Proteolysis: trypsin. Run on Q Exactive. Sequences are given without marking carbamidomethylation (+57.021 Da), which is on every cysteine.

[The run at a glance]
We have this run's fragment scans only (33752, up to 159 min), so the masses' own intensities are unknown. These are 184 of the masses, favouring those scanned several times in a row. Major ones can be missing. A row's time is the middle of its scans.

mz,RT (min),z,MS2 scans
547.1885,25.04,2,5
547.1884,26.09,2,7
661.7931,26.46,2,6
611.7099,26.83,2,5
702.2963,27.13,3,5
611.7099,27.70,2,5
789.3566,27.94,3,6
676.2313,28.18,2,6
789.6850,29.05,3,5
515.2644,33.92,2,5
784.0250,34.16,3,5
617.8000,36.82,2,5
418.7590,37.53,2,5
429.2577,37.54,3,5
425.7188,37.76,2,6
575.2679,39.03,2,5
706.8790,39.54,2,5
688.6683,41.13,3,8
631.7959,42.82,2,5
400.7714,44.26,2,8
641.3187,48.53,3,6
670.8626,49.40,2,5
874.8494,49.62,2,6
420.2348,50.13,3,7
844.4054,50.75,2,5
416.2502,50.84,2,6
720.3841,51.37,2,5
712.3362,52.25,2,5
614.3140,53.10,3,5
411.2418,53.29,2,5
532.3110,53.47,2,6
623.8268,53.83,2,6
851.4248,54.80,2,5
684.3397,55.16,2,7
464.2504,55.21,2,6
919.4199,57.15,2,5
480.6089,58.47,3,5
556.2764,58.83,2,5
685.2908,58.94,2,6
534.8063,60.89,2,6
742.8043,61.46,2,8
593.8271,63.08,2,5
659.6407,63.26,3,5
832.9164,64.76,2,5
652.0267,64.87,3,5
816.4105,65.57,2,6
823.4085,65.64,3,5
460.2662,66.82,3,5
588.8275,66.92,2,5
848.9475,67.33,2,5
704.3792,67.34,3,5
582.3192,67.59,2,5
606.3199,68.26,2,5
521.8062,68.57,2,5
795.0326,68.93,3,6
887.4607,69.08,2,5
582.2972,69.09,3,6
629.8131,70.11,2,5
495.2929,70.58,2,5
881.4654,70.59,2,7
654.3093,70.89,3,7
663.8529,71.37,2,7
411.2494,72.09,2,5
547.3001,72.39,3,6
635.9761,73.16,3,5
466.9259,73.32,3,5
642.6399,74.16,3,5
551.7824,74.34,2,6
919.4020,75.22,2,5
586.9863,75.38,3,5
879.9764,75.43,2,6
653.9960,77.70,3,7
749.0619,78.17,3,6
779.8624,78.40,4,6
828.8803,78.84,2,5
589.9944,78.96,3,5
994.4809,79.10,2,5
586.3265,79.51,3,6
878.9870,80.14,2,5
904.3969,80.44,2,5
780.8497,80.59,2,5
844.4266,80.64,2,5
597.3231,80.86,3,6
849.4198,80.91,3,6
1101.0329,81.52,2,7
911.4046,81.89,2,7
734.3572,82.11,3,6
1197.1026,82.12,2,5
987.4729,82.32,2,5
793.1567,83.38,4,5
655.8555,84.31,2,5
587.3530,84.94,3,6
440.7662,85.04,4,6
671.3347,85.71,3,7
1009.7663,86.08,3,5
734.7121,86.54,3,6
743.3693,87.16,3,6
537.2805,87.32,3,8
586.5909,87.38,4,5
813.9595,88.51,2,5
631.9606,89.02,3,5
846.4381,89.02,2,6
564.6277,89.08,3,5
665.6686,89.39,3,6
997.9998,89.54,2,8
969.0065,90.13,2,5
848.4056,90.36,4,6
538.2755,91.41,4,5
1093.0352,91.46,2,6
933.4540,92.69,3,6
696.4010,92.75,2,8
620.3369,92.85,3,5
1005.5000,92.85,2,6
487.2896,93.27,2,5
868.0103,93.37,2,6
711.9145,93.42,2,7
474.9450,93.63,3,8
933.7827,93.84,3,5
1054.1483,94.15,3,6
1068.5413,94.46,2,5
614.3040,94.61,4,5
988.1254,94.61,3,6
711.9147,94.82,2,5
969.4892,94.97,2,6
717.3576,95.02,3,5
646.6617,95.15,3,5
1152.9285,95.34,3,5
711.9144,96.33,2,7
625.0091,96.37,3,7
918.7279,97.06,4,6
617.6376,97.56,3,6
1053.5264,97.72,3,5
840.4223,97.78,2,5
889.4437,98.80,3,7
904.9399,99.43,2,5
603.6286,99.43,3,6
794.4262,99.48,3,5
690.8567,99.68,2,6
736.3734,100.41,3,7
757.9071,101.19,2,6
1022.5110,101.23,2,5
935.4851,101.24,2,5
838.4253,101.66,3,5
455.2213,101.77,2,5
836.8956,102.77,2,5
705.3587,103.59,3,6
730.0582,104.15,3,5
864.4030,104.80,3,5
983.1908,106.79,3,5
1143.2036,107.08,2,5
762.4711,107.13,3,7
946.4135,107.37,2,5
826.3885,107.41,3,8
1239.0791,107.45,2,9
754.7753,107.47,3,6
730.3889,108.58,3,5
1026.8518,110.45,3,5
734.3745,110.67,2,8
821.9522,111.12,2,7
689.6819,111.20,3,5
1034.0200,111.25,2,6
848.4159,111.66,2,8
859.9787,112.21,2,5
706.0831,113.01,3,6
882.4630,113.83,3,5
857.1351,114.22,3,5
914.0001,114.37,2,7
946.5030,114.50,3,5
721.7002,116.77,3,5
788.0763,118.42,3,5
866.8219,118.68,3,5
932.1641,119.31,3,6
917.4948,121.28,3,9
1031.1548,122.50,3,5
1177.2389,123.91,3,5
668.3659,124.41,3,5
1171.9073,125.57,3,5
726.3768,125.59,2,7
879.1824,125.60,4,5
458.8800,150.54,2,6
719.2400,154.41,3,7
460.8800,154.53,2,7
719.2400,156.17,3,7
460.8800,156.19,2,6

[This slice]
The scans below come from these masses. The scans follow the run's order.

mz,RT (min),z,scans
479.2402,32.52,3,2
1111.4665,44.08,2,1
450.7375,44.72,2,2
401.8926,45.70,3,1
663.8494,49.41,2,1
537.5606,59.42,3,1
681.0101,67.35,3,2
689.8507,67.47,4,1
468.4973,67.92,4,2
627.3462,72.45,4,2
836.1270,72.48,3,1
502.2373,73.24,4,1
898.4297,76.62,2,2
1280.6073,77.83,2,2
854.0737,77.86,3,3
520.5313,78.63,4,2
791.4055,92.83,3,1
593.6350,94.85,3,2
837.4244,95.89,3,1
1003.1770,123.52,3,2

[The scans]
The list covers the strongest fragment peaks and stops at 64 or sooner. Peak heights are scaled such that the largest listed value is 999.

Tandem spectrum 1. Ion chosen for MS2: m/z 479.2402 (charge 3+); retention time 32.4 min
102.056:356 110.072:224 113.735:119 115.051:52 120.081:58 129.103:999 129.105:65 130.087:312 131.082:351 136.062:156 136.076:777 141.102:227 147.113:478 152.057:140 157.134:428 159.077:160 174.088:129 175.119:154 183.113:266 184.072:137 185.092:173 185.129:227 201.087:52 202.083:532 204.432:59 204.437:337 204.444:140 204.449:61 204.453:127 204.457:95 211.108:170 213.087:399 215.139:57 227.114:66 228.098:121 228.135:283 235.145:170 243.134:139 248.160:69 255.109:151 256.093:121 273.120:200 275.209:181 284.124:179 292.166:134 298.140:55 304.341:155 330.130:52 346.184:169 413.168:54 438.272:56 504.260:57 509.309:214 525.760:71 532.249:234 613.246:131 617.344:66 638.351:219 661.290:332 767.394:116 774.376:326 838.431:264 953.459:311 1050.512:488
Proposed peptide: INSAPDAEEAYKK
Certainty: 99%
Alternative assignments: n/a
Labelled peaks: 147.113 y1 | 275.209 y2 | 438.272 y3 | 509.309 y4 | 638.351 y5 | 767.394 y6 | 838.431 y7 | 953.459 y8 | 1050.512 y9 | 525.760 y9²⁺ | 228.135 b2 | 129.103 y1-H2O | 130.087 y1-NH3 | 211.108 b2-NH3 | 298.140 b3-NH3 | 255.109 int. NSA-H2O | 273.120 int. NSA | 284.124 int. APD | 330.130 int. AEE | 413.168 int. PDAE | 613.246 int. PDAEEA | 102.056 immonium E | 136.076 immonium Y

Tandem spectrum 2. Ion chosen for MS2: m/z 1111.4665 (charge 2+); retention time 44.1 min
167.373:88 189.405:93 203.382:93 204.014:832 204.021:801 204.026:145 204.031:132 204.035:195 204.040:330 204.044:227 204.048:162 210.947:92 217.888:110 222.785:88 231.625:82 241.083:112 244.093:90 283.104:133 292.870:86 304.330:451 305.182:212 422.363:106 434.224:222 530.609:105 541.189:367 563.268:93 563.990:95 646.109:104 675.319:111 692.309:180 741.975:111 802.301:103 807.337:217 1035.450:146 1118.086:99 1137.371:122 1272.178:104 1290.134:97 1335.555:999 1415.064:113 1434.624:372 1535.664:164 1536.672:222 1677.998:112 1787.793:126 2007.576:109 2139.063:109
Proposed peptide: GAEGNEETVGQDEVDEEESAK
Certainty: 90%
Alternative assignments: n/a
Labelled peaks: 305.182 y3 | 434.224 y4 | 563.268 y5 | 692.309 y6 | 807.337 y7 | 1035.450 y9 | 1335.555 y12 | 1434.624 y13 | 1535.664 y14 | 541.189 b6-NH3 | 1536.672 y14 isotope

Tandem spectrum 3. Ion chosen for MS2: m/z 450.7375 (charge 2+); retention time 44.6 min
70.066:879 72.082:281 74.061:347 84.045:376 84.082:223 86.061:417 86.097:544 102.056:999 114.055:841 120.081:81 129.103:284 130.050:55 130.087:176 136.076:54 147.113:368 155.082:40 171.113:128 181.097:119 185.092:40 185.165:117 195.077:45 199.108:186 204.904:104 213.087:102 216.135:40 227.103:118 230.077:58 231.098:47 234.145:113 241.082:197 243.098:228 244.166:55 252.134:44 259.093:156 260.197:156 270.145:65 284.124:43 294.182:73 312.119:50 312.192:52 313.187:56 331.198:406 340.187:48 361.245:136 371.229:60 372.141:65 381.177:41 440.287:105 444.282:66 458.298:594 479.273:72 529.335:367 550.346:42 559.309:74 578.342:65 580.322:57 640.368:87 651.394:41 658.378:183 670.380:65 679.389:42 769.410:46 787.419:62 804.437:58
Proposed peptide: (ac)-AEEAPTLK
Certainty: 99%
Alternative assignments: n/a
Labelled peaks: 147.113 y1 | 260.197 y2 | 361.245 y3 | 458.298 y4 | 529.335 y5 | 658.378 y6 | 787.419 y7 | 114.055 b1 | 243.098 b2 | 372.141 b3 | 129.103 y1-H2O | 130.087 y1-NH3 | 440.287 y4-H2O | 640.368 y6-H2O | 769.410 y7-H2O | 86.061 a1 | 171.113 int. PT-CO | 181.097 int. PT-H2O | 199.108 int. PT | 231.098 int. EE-CO | 241.082 int. EE-H2O | 252.134 int. APT-H2O | 259.093 int. EE | 270.145 int. APT | 294.182 int. PTL-H2O | 312.192 int. PTL | 70.066 immonium P | 74.061 immonium T | 84.045 immonium E-H2O | 84.082 immonium K-NH3 | 86.097 immonium L/I | 102.056 immonium E

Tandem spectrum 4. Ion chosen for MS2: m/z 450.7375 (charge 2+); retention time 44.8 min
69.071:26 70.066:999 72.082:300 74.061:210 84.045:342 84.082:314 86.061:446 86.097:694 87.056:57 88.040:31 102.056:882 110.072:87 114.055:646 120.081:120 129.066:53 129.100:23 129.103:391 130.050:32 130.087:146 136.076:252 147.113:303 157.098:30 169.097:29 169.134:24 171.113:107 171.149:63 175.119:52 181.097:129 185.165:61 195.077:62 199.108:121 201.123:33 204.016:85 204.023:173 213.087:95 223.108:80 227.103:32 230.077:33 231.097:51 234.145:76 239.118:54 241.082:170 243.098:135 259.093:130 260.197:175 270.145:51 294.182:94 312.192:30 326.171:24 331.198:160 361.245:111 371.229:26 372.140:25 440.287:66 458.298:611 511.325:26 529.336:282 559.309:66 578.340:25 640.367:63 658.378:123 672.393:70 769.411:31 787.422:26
Same precursor as scan 3 and at about the same time. Recurring here: scan 3's b3, y1, y2, y3, y4, y5, y6 and y7.
Proposed peptide: (ac)-AEEAPTLK
Certainty: 99%
Alternative assignments: n/a
Labelled peaks: 147.113 y1 | 260.197 y2 | 361.245 y3 | 458.298 y4 | 529.336 y5 | 658.378 y6 | 787.422 y7 | 114.055 b1 | 243.098 b2 | 372.140 b3 | 129.103 y1-H2O | 130.087 y1-NH3 | 440.287 y4-H2O | 511.325 y5-H2O | 640.367 y6-H2O | 769.411 y7-H2O | 86.061 a1 | 169.097 int. AP | 171.113 int. PT-CO | 181.097 int. PT-H2O | 199.108 int. PT | 231.097 int. EE-CO | 241.082 int. EE-H2O | 259.093 int. EE | 270.145 int. APT | 294.182 int. PTL-H2O | 312.192 int. PTL | 70.066 immonium P | 74.061 immonium T | 84.045 immonium E-H2O | 84.082 immonium K-NH3 | 86.097 immonium L/I | 102.056 immonium E

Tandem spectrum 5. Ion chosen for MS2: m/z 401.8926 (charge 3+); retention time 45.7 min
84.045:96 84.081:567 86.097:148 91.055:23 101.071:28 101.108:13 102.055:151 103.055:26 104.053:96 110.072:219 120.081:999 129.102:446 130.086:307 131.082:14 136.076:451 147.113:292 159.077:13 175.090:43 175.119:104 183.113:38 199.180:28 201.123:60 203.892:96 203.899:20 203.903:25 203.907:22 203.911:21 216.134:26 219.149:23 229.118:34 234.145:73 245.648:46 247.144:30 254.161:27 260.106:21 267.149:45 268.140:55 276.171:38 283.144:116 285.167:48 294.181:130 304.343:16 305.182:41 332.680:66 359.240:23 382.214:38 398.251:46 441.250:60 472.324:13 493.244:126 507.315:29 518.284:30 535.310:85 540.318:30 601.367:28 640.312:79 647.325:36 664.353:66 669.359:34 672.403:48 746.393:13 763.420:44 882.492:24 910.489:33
Proposed peptide: unassigned

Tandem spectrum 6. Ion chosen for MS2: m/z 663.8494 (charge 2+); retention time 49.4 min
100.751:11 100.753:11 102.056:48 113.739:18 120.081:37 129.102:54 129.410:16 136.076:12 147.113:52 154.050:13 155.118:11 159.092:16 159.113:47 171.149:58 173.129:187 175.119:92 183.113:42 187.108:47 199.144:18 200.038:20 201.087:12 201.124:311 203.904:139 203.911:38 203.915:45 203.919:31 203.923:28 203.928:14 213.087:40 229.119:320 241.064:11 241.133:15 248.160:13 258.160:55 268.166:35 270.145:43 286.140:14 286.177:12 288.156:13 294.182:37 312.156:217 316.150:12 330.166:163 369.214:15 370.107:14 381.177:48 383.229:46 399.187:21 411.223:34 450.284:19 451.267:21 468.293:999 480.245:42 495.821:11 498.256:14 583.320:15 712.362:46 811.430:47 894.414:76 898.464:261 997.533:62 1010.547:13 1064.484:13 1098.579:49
Proposed peptide: VETVSVEDPPVR
Certainty: 99%
Alternative assignments: n/a
Labelled peaks: 175.119 y1 | 468.293 y4 | 583.320 y5 | 712.362 y6 | 811.430 y7 | 898.464 y8 | 997.533 y9 | 1098.579 y10 | 229.119 b2 | 330.166 b3 | 450.284 y4-H2O | 451.267 y4-NH3 | 312.156 b3-H2O | 411.223 b4-H2O | 498.256 b5-H2O | 201.124 a2 | 159.113 int. VS-CO | 187.108 int. VS | 213.087 int. DP | 268.166 int. VSV-H2O | 270.145 int. TVS-H2O | 286.177 int. VSV | 288.156 int. TVS | 294.182 int. PPV | 316.150 int. SVE | 102.056 immonium E

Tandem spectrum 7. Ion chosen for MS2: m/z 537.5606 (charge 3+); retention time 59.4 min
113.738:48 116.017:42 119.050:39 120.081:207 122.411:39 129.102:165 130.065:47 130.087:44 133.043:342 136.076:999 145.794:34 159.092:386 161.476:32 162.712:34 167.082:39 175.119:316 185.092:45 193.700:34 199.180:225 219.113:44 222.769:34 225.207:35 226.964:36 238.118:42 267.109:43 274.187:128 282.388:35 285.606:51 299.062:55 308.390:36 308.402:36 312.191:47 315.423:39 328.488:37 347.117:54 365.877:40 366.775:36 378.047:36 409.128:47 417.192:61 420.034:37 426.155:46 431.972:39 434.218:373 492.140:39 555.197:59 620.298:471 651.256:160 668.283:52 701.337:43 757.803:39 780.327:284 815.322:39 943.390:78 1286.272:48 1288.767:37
Proposed peptide: QCHELYCWCVR
Certainty: 99%
Alternative assignments: n/a
Labelled peaks: 175.119 y1 | 274.187 y2 | 434.218 y3 | 620.298 y4 | 780.327 y5 | 943.390 y6 | 426.155 b3 | 555.197 b4 | 668.283 b5 | 417.192 y3-NH3 | 409.128 b3-NH3 | 651.256 b5-NH3 | 267.109 int. HE | 347.117 int. CW | 133.043 immonium C(cam) | 136.076 immonium Y | 159.092 immonium W

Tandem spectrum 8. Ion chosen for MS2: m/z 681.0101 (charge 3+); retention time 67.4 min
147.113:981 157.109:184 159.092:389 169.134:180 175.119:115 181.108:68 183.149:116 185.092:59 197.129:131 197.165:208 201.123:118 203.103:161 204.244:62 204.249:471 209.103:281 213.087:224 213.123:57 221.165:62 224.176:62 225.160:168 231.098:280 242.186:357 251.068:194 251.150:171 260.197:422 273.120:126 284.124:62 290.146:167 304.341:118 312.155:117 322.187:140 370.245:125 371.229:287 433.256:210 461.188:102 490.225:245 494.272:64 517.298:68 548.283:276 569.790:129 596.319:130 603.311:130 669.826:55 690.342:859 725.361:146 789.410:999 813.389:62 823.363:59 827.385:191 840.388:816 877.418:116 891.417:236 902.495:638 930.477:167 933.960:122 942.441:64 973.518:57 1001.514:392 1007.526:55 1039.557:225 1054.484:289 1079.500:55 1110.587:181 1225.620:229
Proposed peptide: RYIYEDVDRQWEQLK
Certainty: 99%
Alternative assignments: n/a
Labelled peaks: 147.113 y1 | 260.197 y2 | 517.298 y4 | 494.272 y7²⁺ | 433.256 b3 | 596.319 b4 | 725.361 b5 | 840.388 b6 | 1054.484 b8 | 669.826 b10²⁺ | 827.385 b12²⁺ | 891.417 b13²⁺ | 242.186 y2-H2O | 370.245 y3-H2O | 371.229 y3-NH3 | 933.960 y14-H2O²⁺ | 823.363 b6-NH3 | 159.092 immonium W

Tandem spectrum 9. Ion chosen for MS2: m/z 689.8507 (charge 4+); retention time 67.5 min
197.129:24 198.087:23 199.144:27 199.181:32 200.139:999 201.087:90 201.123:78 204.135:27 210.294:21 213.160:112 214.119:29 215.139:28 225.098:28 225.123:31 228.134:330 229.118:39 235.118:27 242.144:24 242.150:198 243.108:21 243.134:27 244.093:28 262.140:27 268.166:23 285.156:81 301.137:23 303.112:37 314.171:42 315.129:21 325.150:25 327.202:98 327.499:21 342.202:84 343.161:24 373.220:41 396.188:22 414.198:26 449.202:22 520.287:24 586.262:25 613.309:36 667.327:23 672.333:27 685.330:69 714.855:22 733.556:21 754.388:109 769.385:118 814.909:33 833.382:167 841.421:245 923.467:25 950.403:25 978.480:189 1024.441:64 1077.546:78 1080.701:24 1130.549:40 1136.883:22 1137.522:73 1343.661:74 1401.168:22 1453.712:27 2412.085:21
Proposed peptide: NIVVDYAHPDKQEAVVHSSFFPTR
Certainty: 90%
Alternative assignments: n/a
Labelled peaks: 373.220 y3 | 520.287 y4 | 754.388 y6 | 841.421 y7 | 978.480 y8 | 1077.546 y9 | 228.134 b2 | 327.202 b3 | 200.139 a2 | 199.144 int. VV | 201.087 int. EA | 213.160 int. IV | 225.098 int. HS | 235.118 int. HP | 314.171 int. VVD | 449.202 int. VDYA

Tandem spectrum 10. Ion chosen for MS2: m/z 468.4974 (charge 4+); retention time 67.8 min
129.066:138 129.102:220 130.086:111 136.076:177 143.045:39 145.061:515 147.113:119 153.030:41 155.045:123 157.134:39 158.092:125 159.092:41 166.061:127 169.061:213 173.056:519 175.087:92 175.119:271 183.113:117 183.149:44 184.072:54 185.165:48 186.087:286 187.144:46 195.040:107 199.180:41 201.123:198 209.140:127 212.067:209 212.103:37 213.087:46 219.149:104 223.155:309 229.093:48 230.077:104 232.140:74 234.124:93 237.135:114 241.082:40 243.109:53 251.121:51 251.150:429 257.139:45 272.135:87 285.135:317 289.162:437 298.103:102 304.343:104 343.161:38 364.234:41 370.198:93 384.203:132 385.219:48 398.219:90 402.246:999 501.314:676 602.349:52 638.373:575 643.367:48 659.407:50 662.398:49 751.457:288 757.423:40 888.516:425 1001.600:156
Proposed peptide: DGGQEVFHIHIHVLGGR
Certainty: 99%
Alternative assignments: n/a
Labelled peaks: 175.119 y1 | 232.140 y2 | 289.162 y3 | 402.246 y4 | 501.314 y5 | 638.373 y6 | 751.457 y7 | 888.516 y8 | 1001.600 y9 | 643.367 y11²⁺ | 757.423 y13²⁺ | 173.056 b2 | 230.077 b3 | 158.092 y1-NH3 | 272.135 y3-NH3 | 385.219 y4-NH3 | 155.045 b2-H2O | 212.067 b3-H2O | 145.061 a2 | 186.087 int. GQ | 209.140 int. HV-CO | 223.155 int. HI-CO | 237.135 int. HV | 243.109 int. GGQ | 251.150 int. HI | 257.139 int. FH-CO | 285.135 int. FH | 364.234 int. IHI | 384.203 int. VFH | 398.219 int. FHI

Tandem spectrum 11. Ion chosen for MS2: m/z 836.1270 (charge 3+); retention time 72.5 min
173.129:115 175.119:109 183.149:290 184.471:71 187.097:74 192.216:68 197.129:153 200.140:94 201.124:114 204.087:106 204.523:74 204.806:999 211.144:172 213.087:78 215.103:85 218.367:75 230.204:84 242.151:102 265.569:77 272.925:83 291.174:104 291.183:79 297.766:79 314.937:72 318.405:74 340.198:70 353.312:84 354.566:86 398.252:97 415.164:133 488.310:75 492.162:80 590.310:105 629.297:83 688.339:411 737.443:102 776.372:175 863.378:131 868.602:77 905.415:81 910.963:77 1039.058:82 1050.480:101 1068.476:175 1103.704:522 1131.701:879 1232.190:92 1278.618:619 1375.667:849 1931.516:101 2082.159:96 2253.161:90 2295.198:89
Proposed peptide: QIRPNKPALLPPLYEGEALACR
Certainty: 90%
Alternative assignments: n/a
Labelled peaks: 175.119 y1 | 590.310 y5 | 776.372 y7 | 905.415 y8 | 1068.476 y9 | 1278.618 y11 | 1375.667 y12 | 688.339 y12²⁺ | 242.151 b2 | 398.252 b3 | 737.443 b6 | 1131.701 b10 | 1103.704 a10 | 183.149 int. LP-CO | 211.144 int. LP | 340.198 int. PNK

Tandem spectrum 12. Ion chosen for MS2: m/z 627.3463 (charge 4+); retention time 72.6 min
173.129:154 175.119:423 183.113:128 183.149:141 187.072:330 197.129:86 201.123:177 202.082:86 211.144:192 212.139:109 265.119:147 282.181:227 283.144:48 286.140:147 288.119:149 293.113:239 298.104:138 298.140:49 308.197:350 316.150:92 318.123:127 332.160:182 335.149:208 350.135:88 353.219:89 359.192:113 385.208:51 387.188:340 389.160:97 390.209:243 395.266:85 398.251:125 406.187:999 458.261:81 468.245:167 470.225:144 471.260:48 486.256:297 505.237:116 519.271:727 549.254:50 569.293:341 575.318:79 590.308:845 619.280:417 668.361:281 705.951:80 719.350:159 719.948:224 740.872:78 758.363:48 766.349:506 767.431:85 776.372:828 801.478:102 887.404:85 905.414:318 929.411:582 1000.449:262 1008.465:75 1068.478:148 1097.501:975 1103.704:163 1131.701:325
The same neutral mass as scan 11, at another charge and at about the same time. Recurring here: scan 11's b3, b10, y1, y5, y7, y8 and y9.
Proposed peptide: QIRPNKPALLPPLYEGEALACR
Certainty: 99%
Alternative assignments: n/a
Labelled peaks: 175.119 y1 | 335.149 y2 | 406.187 y3 | 519.271 y4 | 590.308 y5 | 719.350 y6 | 776.372 y7 | 905.414 y8 | 1068.478 y9 | 398.251 b3 | 1131.701 b10 | 719.948 b13²⁺ | 801.478 b14²⁺ | 318.123 y2-NH3 | 389.160 y3-NH3 | 758.363 y7-H2O | 887.404 y8-H2O | 1103.704 a10 | 282.181 int. PAL | 308.197 int. LPP | 350.135 int. YEG | 385.208 int. EALA | 395.266 int. PALL | 471.260 int. PPLY
Another precursor seems to contribute: VTDAVVTVPAYFNDSQR/3 at m/z 627.98, with 201.123 b2 | 316.150 b3 | 387.188 b4 | 390.209 y3 | 486.256 b5 | 505.237 y4 | 619.280 y5 | 766.349 y6 | 929.411 y7 | 1000.449 y8 | 1097.501 y9

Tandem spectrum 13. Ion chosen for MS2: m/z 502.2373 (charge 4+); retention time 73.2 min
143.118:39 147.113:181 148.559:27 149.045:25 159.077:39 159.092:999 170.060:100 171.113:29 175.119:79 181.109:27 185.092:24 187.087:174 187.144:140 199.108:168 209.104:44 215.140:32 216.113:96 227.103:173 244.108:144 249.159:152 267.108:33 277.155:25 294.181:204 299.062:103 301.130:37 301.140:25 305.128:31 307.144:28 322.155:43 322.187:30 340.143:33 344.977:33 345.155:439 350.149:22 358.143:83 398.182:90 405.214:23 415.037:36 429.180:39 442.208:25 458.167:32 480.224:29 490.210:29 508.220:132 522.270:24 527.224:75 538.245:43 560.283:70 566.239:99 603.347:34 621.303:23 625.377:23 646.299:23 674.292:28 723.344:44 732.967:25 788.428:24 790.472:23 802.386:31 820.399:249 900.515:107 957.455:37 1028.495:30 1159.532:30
Proposed peptide: TGWYLPEMAHPYHEFK
Certainty: 99%
Alternative assignments: n/a
Labelled peaks: 147.113 y1 | 294.181 y2 | 560.283 y4 | 723.344 y5 | 820.399 y6 | 957.455 y7 | 1028.495 y8 | 1159.532 y9 | 159.077 b2 | 345.155 b3 | 508.220 b4 | 621.303 b5 | 277.155 y2-NH3 | 405.214 y3-H2O | 802.386 y6-H2O | 490.210 b4-H2O | 480.224 a4 | 181.109 int. AH-CO | 199.108 int. PE-CO | 209.104 int. AH | 216.113 int. GW-CO | 227.103 int. PE | 244.108 int. GW | 267.108 int. HE | 301.130 int. YH | 322.155 int. WY-CO | 340.143 int. MAH | 350.149 int. WY | 358.143 int. PEM | 398.182 int. HPY | 429.180 int. PEMA | 527.224 int. PYHE | 566.239 int. PEMAH | 674.292 int. PYHEF | 159.092 immonium W

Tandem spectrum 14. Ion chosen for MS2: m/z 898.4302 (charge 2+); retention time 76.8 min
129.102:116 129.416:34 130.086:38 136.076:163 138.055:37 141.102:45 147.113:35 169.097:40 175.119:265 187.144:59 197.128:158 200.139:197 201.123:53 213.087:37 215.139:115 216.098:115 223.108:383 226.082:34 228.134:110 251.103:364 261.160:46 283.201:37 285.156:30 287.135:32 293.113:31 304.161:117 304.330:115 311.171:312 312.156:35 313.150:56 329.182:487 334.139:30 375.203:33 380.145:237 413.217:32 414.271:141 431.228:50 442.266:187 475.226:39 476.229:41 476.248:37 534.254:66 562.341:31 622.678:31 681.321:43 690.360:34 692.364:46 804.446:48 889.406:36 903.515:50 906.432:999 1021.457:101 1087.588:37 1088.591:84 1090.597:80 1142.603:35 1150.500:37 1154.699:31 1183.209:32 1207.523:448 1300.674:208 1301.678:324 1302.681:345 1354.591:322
Proposed peptide: LTNLFGEDPQFTEER
Certainty: 99%
Alternative assignments: n/a
Labelled peaks: 175.119 y1 | 304.161 y2 | 534.254 y4 | 681.321 y5 | 906.432 y7 | 1021.457 y8 | 1150.500 y9 | 1207.523 y10 | 1354.591 y11 | 215.139 b2 | 329.182 b3 | 442.266 b4 | 287.135 y2-NH3 | 197.128 b2-H2O | 311.171 b3-H2O | 312.156 b3-NH3 | 187.144 a2 | 414.271 a4 | 200.139 int. NL-CO | 213.087 int. DP | 216.098 int. TN | 228.134 int. NL | 261.160 int. LF | 334.139 int. FGE | 375.203 int. NLF | 476.248 int. TNLF

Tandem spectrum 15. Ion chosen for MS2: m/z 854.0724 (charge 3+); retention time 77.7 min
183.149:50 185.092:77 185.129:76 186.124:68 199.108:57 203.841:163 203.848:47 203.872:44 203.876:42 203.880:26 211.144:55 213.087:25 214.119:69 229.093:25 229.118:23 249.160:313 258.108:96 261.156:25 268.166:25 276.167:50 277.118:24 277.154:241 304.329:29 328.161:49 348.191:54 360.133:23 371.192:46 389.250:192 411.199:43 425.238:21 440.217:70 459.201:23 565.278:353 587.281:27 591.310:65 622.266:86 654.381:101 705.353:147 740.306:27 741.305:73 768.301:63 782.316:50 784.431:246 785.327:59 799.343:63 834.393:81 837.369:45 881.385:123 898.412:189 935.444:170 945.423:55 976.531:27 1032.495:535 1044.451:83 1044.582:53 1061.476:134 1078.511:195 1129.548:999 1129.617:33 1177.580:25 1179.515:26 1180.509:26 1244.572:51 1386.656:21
Proposed peptide: IYYMNNVYLAADPPTENSDITR
Certainty: 99%
Alternative assignments: n/a
Labelled peaks: 276.167 y2 | 389.250 y3 | 591.310 y5 | 705.353 y6 | 834.393 y7 | 935.444 y8 | 1032.495 y9 | 1129.548 y10 | 565.278 y10²⁺ | 1244.572 y11 | 1386.656 y13 | 277.154 b2 | 440.217 b3 | 799.343 b6 | 898.412 b7 | 1061.476 b8 | 186.124 y3-H2O²⁺ | 782.316 b6-NH3 | 881.385 b7-NH3 | 1044.451 b8-NH3 | 249.160 a2 | 185.092 int. DP-CO | 185.129 int. LA | 199.108 int. PT | 213.087 int. DP | 214.119 int. NV | 229.093 int. NN | 229.118 int. DI | 258.108 int. AAD | 328.161 int. NNV | 348.191 int. YLA | 360.133 int. MNN | 371.192 int. LAAD | 459.201 int. MNNV

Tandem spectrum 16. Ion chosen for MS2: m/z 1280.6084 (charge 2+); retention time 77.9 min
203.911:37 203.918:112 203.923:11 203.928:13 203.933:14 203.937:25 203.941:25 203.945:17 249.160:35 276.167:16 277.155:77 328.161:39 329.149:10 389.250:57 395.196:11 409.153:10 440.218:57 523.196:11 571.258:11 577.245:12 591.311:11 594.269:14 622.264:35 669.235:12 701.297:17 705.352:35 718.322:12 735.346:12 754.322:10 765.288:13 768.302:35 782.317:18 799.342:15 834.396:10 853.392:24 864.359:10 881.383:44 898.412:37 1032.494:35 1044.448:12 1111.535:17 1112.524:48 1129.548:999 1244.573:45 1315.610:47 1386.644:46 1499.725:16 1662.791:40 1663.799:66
Same neutral mass as scan 15, at another charge and at about the same time. Shared peaks include scan 15's y3, y5, y6, y7, y9, y10, y11 and y13.
Proposed peptide: IYYMNNVYLAADPPTENSDITR
Certainty: 99%
Alternative assignments: n/a
Labelled peaks: 276.167 y2 | 389.250 y3 | 591.311 y5 | 705.352 y6 | 834.396 y7 | 1032.494 y9 | 1129.548 y10 | 1244.573 y11 | 1315.610 y12 | 1386.644 y13 | 1499.725 y14 | 1662.791 y15 | 277.155 b2 | 440.218 b3 | 571.258 b4 | 799.342 b6 | 898.412 b7 | 1111.535 y10-H2O | 1112.524 y10-NH3 | 782.317 b6-NH3 | 881.383 b7-NH3 | 1044.448 b8-NH3 | 249.160 a2 | 328.161 int. NNV | 409.153 int. YMN | 523.196 int. YMNN | 1663.799 y15 isotope

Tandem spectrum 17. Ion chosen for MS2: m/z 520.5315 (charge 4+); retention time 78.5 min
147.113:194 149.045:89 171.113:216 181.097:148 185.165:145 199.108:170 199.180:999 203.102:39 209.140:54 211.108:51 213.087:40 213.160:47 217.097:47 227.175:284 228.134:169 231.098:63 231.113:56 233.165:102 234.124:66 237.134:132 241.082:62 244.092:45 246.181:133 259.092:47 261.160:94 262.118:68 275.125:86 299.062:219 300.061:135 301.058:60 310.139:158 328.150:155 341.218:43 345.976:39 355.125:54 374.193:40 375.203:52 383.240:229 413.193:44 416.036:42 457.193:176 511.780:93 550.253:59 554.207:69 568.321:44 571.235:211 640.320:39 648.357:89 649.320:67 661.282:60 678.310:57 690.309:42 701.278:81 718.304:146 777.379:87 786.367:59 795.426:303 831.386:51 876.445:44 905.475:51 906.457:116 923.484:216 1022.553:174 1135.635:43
Proposed peptide: ILPTEENFLVQFQHHVK
Certainty: 99%
Alternative assignments: n/a
Labelled peaks: 147.113 y1 | 246.181 y2 | 383.240 y3 | 648.357 y5 | 795.426 y6 | 923.484 y7 | 1022.553 y8 | 511.780 y8²⁺ | 1135.635 y9 | 568.321 y9²⁺ | 227.175 b2 | 906.457 y7-NH3 | 199.180 a2 | 310.139 int. PTE-H2O | 328.150 int. PTE | 341.218 int. LVQ | 374.193 int. HHV | 375.203 int. NFL | 413.193 int. FQH | 457.193 int. PTEE | 550.253 int. FQHH | 571.235 int. PTEEN | 718.304 int. PTEENF

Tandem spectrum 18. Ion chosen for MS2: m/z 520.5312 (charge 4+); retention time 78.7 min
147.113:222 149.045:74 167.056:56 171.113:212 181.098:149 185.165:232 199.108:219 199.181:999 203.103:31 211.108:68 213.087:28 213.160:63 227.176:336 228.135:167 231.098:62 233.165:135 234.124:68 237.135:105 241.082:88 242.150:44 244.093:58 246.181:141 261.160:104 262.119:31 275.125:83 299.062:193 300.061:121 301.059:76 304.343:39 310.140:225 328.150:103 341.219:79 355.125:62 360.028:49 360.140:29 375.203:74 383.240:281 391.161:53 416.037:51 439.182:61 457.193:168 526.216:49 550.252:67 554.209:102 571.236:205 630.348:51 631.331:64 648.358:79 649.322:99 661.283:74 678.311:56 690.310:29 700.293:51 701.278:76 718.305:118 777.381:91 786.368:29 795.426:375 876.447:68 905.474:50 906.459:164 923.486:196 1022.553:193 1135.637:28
Same precursor as scan 17 and at about the same time. Recurring here: that scan's y1, y2, y3, y5, y6, y7, y8 and y9.
Proposed peptide: ILPTEENFLVQFQHHVK
Certainty: 99%
Alternative assignments: n/a
Labelled peaks: 147.113 y1 | 246.181 y2 | 383.240 y3 | 648.358 y5 | 795.426 y6 | 923.486 y7 | 1022.553 y8 | 1135.637 y9 | 227.176 b2 | 631.331 y5-NH3 | 906.459 y7-NH3 | 199.181 a2 | 310.140 int. PTE-H2O | 328.150 int. PTE | 341.219 int. LVQ | 360.140 int. TEE | 375.203 int. NFL | 391.161 int. ENF | 457.193 int. PTEE | 550.252 int. FQHH | 571.236 int. PTEEN | 718.305 int. PTEENF

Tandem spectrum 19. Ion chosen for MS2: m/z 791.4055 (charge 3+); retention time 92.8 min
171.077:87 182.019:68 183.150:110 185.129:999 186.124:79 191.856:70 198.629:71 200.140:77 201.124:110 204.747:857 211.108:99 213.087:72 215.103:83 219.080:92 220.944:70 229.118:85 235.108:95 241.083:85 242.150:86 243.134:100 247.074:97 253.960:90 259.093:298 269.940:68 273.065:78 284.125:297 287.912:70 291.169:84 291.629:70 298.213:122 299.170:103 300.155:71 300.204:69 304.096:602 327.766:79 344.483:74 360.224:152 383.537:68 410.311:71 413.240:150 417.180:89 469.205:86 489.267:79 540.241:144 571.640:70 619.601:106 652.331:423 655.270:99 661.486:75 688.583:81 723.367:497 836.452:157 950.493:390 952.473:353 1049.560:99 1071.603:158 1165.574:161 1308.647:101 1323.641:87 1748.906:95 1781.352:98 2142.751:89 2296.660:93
Proposed peptide: ALLDPADANAIEEVNLAYENVK
Certainty: 99%
Alternative assignments: n/a
Labelled peaks: 360.224 y3 | 489.267 y4 | 652.331 y5 | 723.367 y6 | 836.452 y7 | 950.493 y8 | 1049.560 y9 | 185.129 b2 | 298.213 b3 | 413.240 b4 | 952.473 b10 | 1323.641 b13 | 284.125 int. DPA | 299.170 int. NAI | 469.205 int. PADAN | 540.241 int. PADANA

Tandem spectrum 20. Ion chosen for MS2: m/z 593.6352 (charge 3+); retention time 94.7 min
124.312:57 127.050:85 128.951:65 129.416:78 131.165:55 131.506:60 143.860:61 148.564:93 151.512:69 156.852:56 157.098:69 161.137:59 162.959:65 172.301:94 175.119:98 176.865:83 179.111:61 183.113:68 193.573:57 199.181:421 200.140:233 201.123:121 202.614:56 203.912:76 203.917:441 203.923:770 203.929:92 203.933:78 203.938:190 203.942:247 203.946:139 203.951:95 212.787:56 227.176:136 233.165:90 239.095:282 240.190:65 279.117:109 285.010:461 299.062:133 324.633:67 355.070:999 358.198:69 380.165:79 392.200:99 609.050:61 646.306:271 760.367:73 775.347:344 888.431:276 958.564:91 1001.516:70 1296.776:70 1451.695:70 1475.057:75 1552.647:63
Proposed peptide: no confident match

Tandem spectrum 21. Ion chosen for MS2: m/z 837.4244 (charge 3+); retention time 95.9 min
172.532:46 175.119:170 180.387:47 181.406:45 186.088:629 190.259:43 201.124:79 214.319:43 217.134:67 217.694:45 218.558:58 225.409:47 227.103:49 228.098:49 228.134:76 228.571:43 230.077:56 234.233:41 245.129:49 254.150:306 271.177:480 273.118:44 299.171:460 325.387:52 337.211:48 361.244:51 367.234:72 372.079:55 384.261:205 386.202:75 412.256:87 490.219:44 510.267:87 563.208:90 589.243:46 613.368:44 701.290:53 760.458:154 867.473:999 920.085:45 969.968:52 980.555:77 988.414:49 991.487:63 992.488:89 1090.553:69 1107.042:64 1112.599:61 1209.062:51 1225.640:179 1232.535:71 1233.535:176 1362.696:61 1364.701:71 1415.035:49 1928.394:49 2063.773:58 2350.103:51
Proposed peptide: GGALLSSTSGPGYHNMIPFLTSFR
Certainty: 90%
Alternative assignments: n/a
Labelled peaks: 175.119 y1 | 510.267 y4 | 867.473 y7 | 980.555 y8 | 1225.640 y10 | 1362.696 y11 | 186.088 b3 | 299.171 b4 | 412.256 b5 | 992.488 b20-NH3²⁺ | 271.177 a4 | 384.261 a5 | 201.124 int. LS | 217.134 int. PF-CO | 245.129 int. PF

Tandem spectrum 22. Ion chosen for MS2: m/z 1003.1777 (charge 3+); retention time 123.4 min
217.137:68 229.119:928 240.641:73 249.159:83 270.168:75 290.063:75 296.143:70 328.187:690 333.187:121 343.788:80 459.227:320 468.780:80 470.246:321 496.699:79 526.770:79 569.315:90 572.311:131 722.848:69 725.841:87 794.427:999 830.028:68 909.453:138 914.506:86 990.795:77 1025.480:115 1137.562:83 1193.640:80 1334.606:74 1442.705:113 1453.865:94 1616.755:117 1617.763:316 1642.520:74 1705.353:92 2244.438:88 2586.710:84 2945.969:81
Proposed peptide: DLVMLLYETSLLSSGFTLDDPQVHASR
Certainty: 90%
Alternative assignments: n/a
Labelled peaks: 333.187 y3 | 470.246 y4 | 569.315 y5 | 794.427 y7 | 909.453 y8 | 1137.562 y10 | 1442.705 y13 | 1616.755 y15 | 229.119 b2 | 328.187 b3 | 459.227 b4 | 572.311 b5

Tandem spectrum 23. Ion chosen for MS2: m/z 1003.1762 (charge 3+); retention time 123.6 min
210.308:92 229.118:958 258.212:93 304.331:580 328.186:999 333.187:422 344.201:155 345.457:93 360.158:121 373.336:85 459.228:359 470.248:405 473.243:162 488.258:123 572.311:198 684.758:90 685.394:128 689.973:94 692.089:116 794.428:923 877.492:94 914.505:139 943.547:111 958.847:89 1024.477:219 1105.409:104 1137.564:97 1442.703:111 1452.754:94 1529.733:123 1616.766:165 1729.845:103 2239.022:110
Same precursor as scan 22 and at about the same time. Recurring here: scan 22's b4, b5, y3, y4, y7, y10, y13 and y15.
Proposed peptide: DLVMLLYETSLLSSGFTLDDPQVHASR
Certainty: 99%
Alternative assignments: n/a
Labelled peaks: 333.187 y3 | 470.248 y4 | 794.428 y7 | 1024.477 y9 | 1137.564 y10 | 1442.703 y13 | 1529.733 y14 | 1616.766 y15 | 1729.845 y16 | 229.118 b2 | 328.186 b3 | 459.228 b4 | 572.311 b5 | 685.394 b6 | 344.201 int. LVM

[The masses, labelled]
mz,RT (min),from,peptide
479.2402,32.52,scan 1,INSAPDAEEAYKK
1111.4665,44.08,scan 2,GAEGNEETVGQDEVDEEESAK
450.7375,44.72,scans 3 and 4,(ac)-AEEAPTLK
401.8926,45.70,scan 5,unknown
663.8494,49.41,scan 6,VETVSVEDPPVR
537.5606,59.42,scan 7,QCHELYCWCVR
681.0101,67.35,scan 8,RYIYEDVDRQWEQLK
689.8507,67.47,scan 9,NIVVDYAHPDKQEAVVHSSFFPTR
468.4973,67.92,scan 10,DGGQEVFHIHIHVLGGR
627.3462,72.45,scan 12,QIRPNKPALLPPLYEGEALACR
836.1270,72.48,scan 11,QIRPNKPALLPPLYEGEALACR
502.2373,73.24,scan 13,TGWYLPEMAHPYHEFK
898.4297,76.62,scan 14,LTNLFGEDPQFTEER
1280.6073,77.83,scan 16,IYYMNNVYLAADPPTENSDITR
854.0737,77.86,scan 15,IYYMNNVYLAADPPTENSDITR
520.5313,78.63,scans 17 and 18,ILPTEENFLVQFQHHVK
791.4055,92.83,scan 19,ALLDPADANAIEEVNLAYENVK
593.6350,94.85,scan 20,unknown
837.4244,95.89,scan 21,GGALLSSTSGPGYHNMIPFLTSFR
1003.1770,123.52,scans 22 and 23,DLVMLLYETSLLSSGFTLDDPQVHASR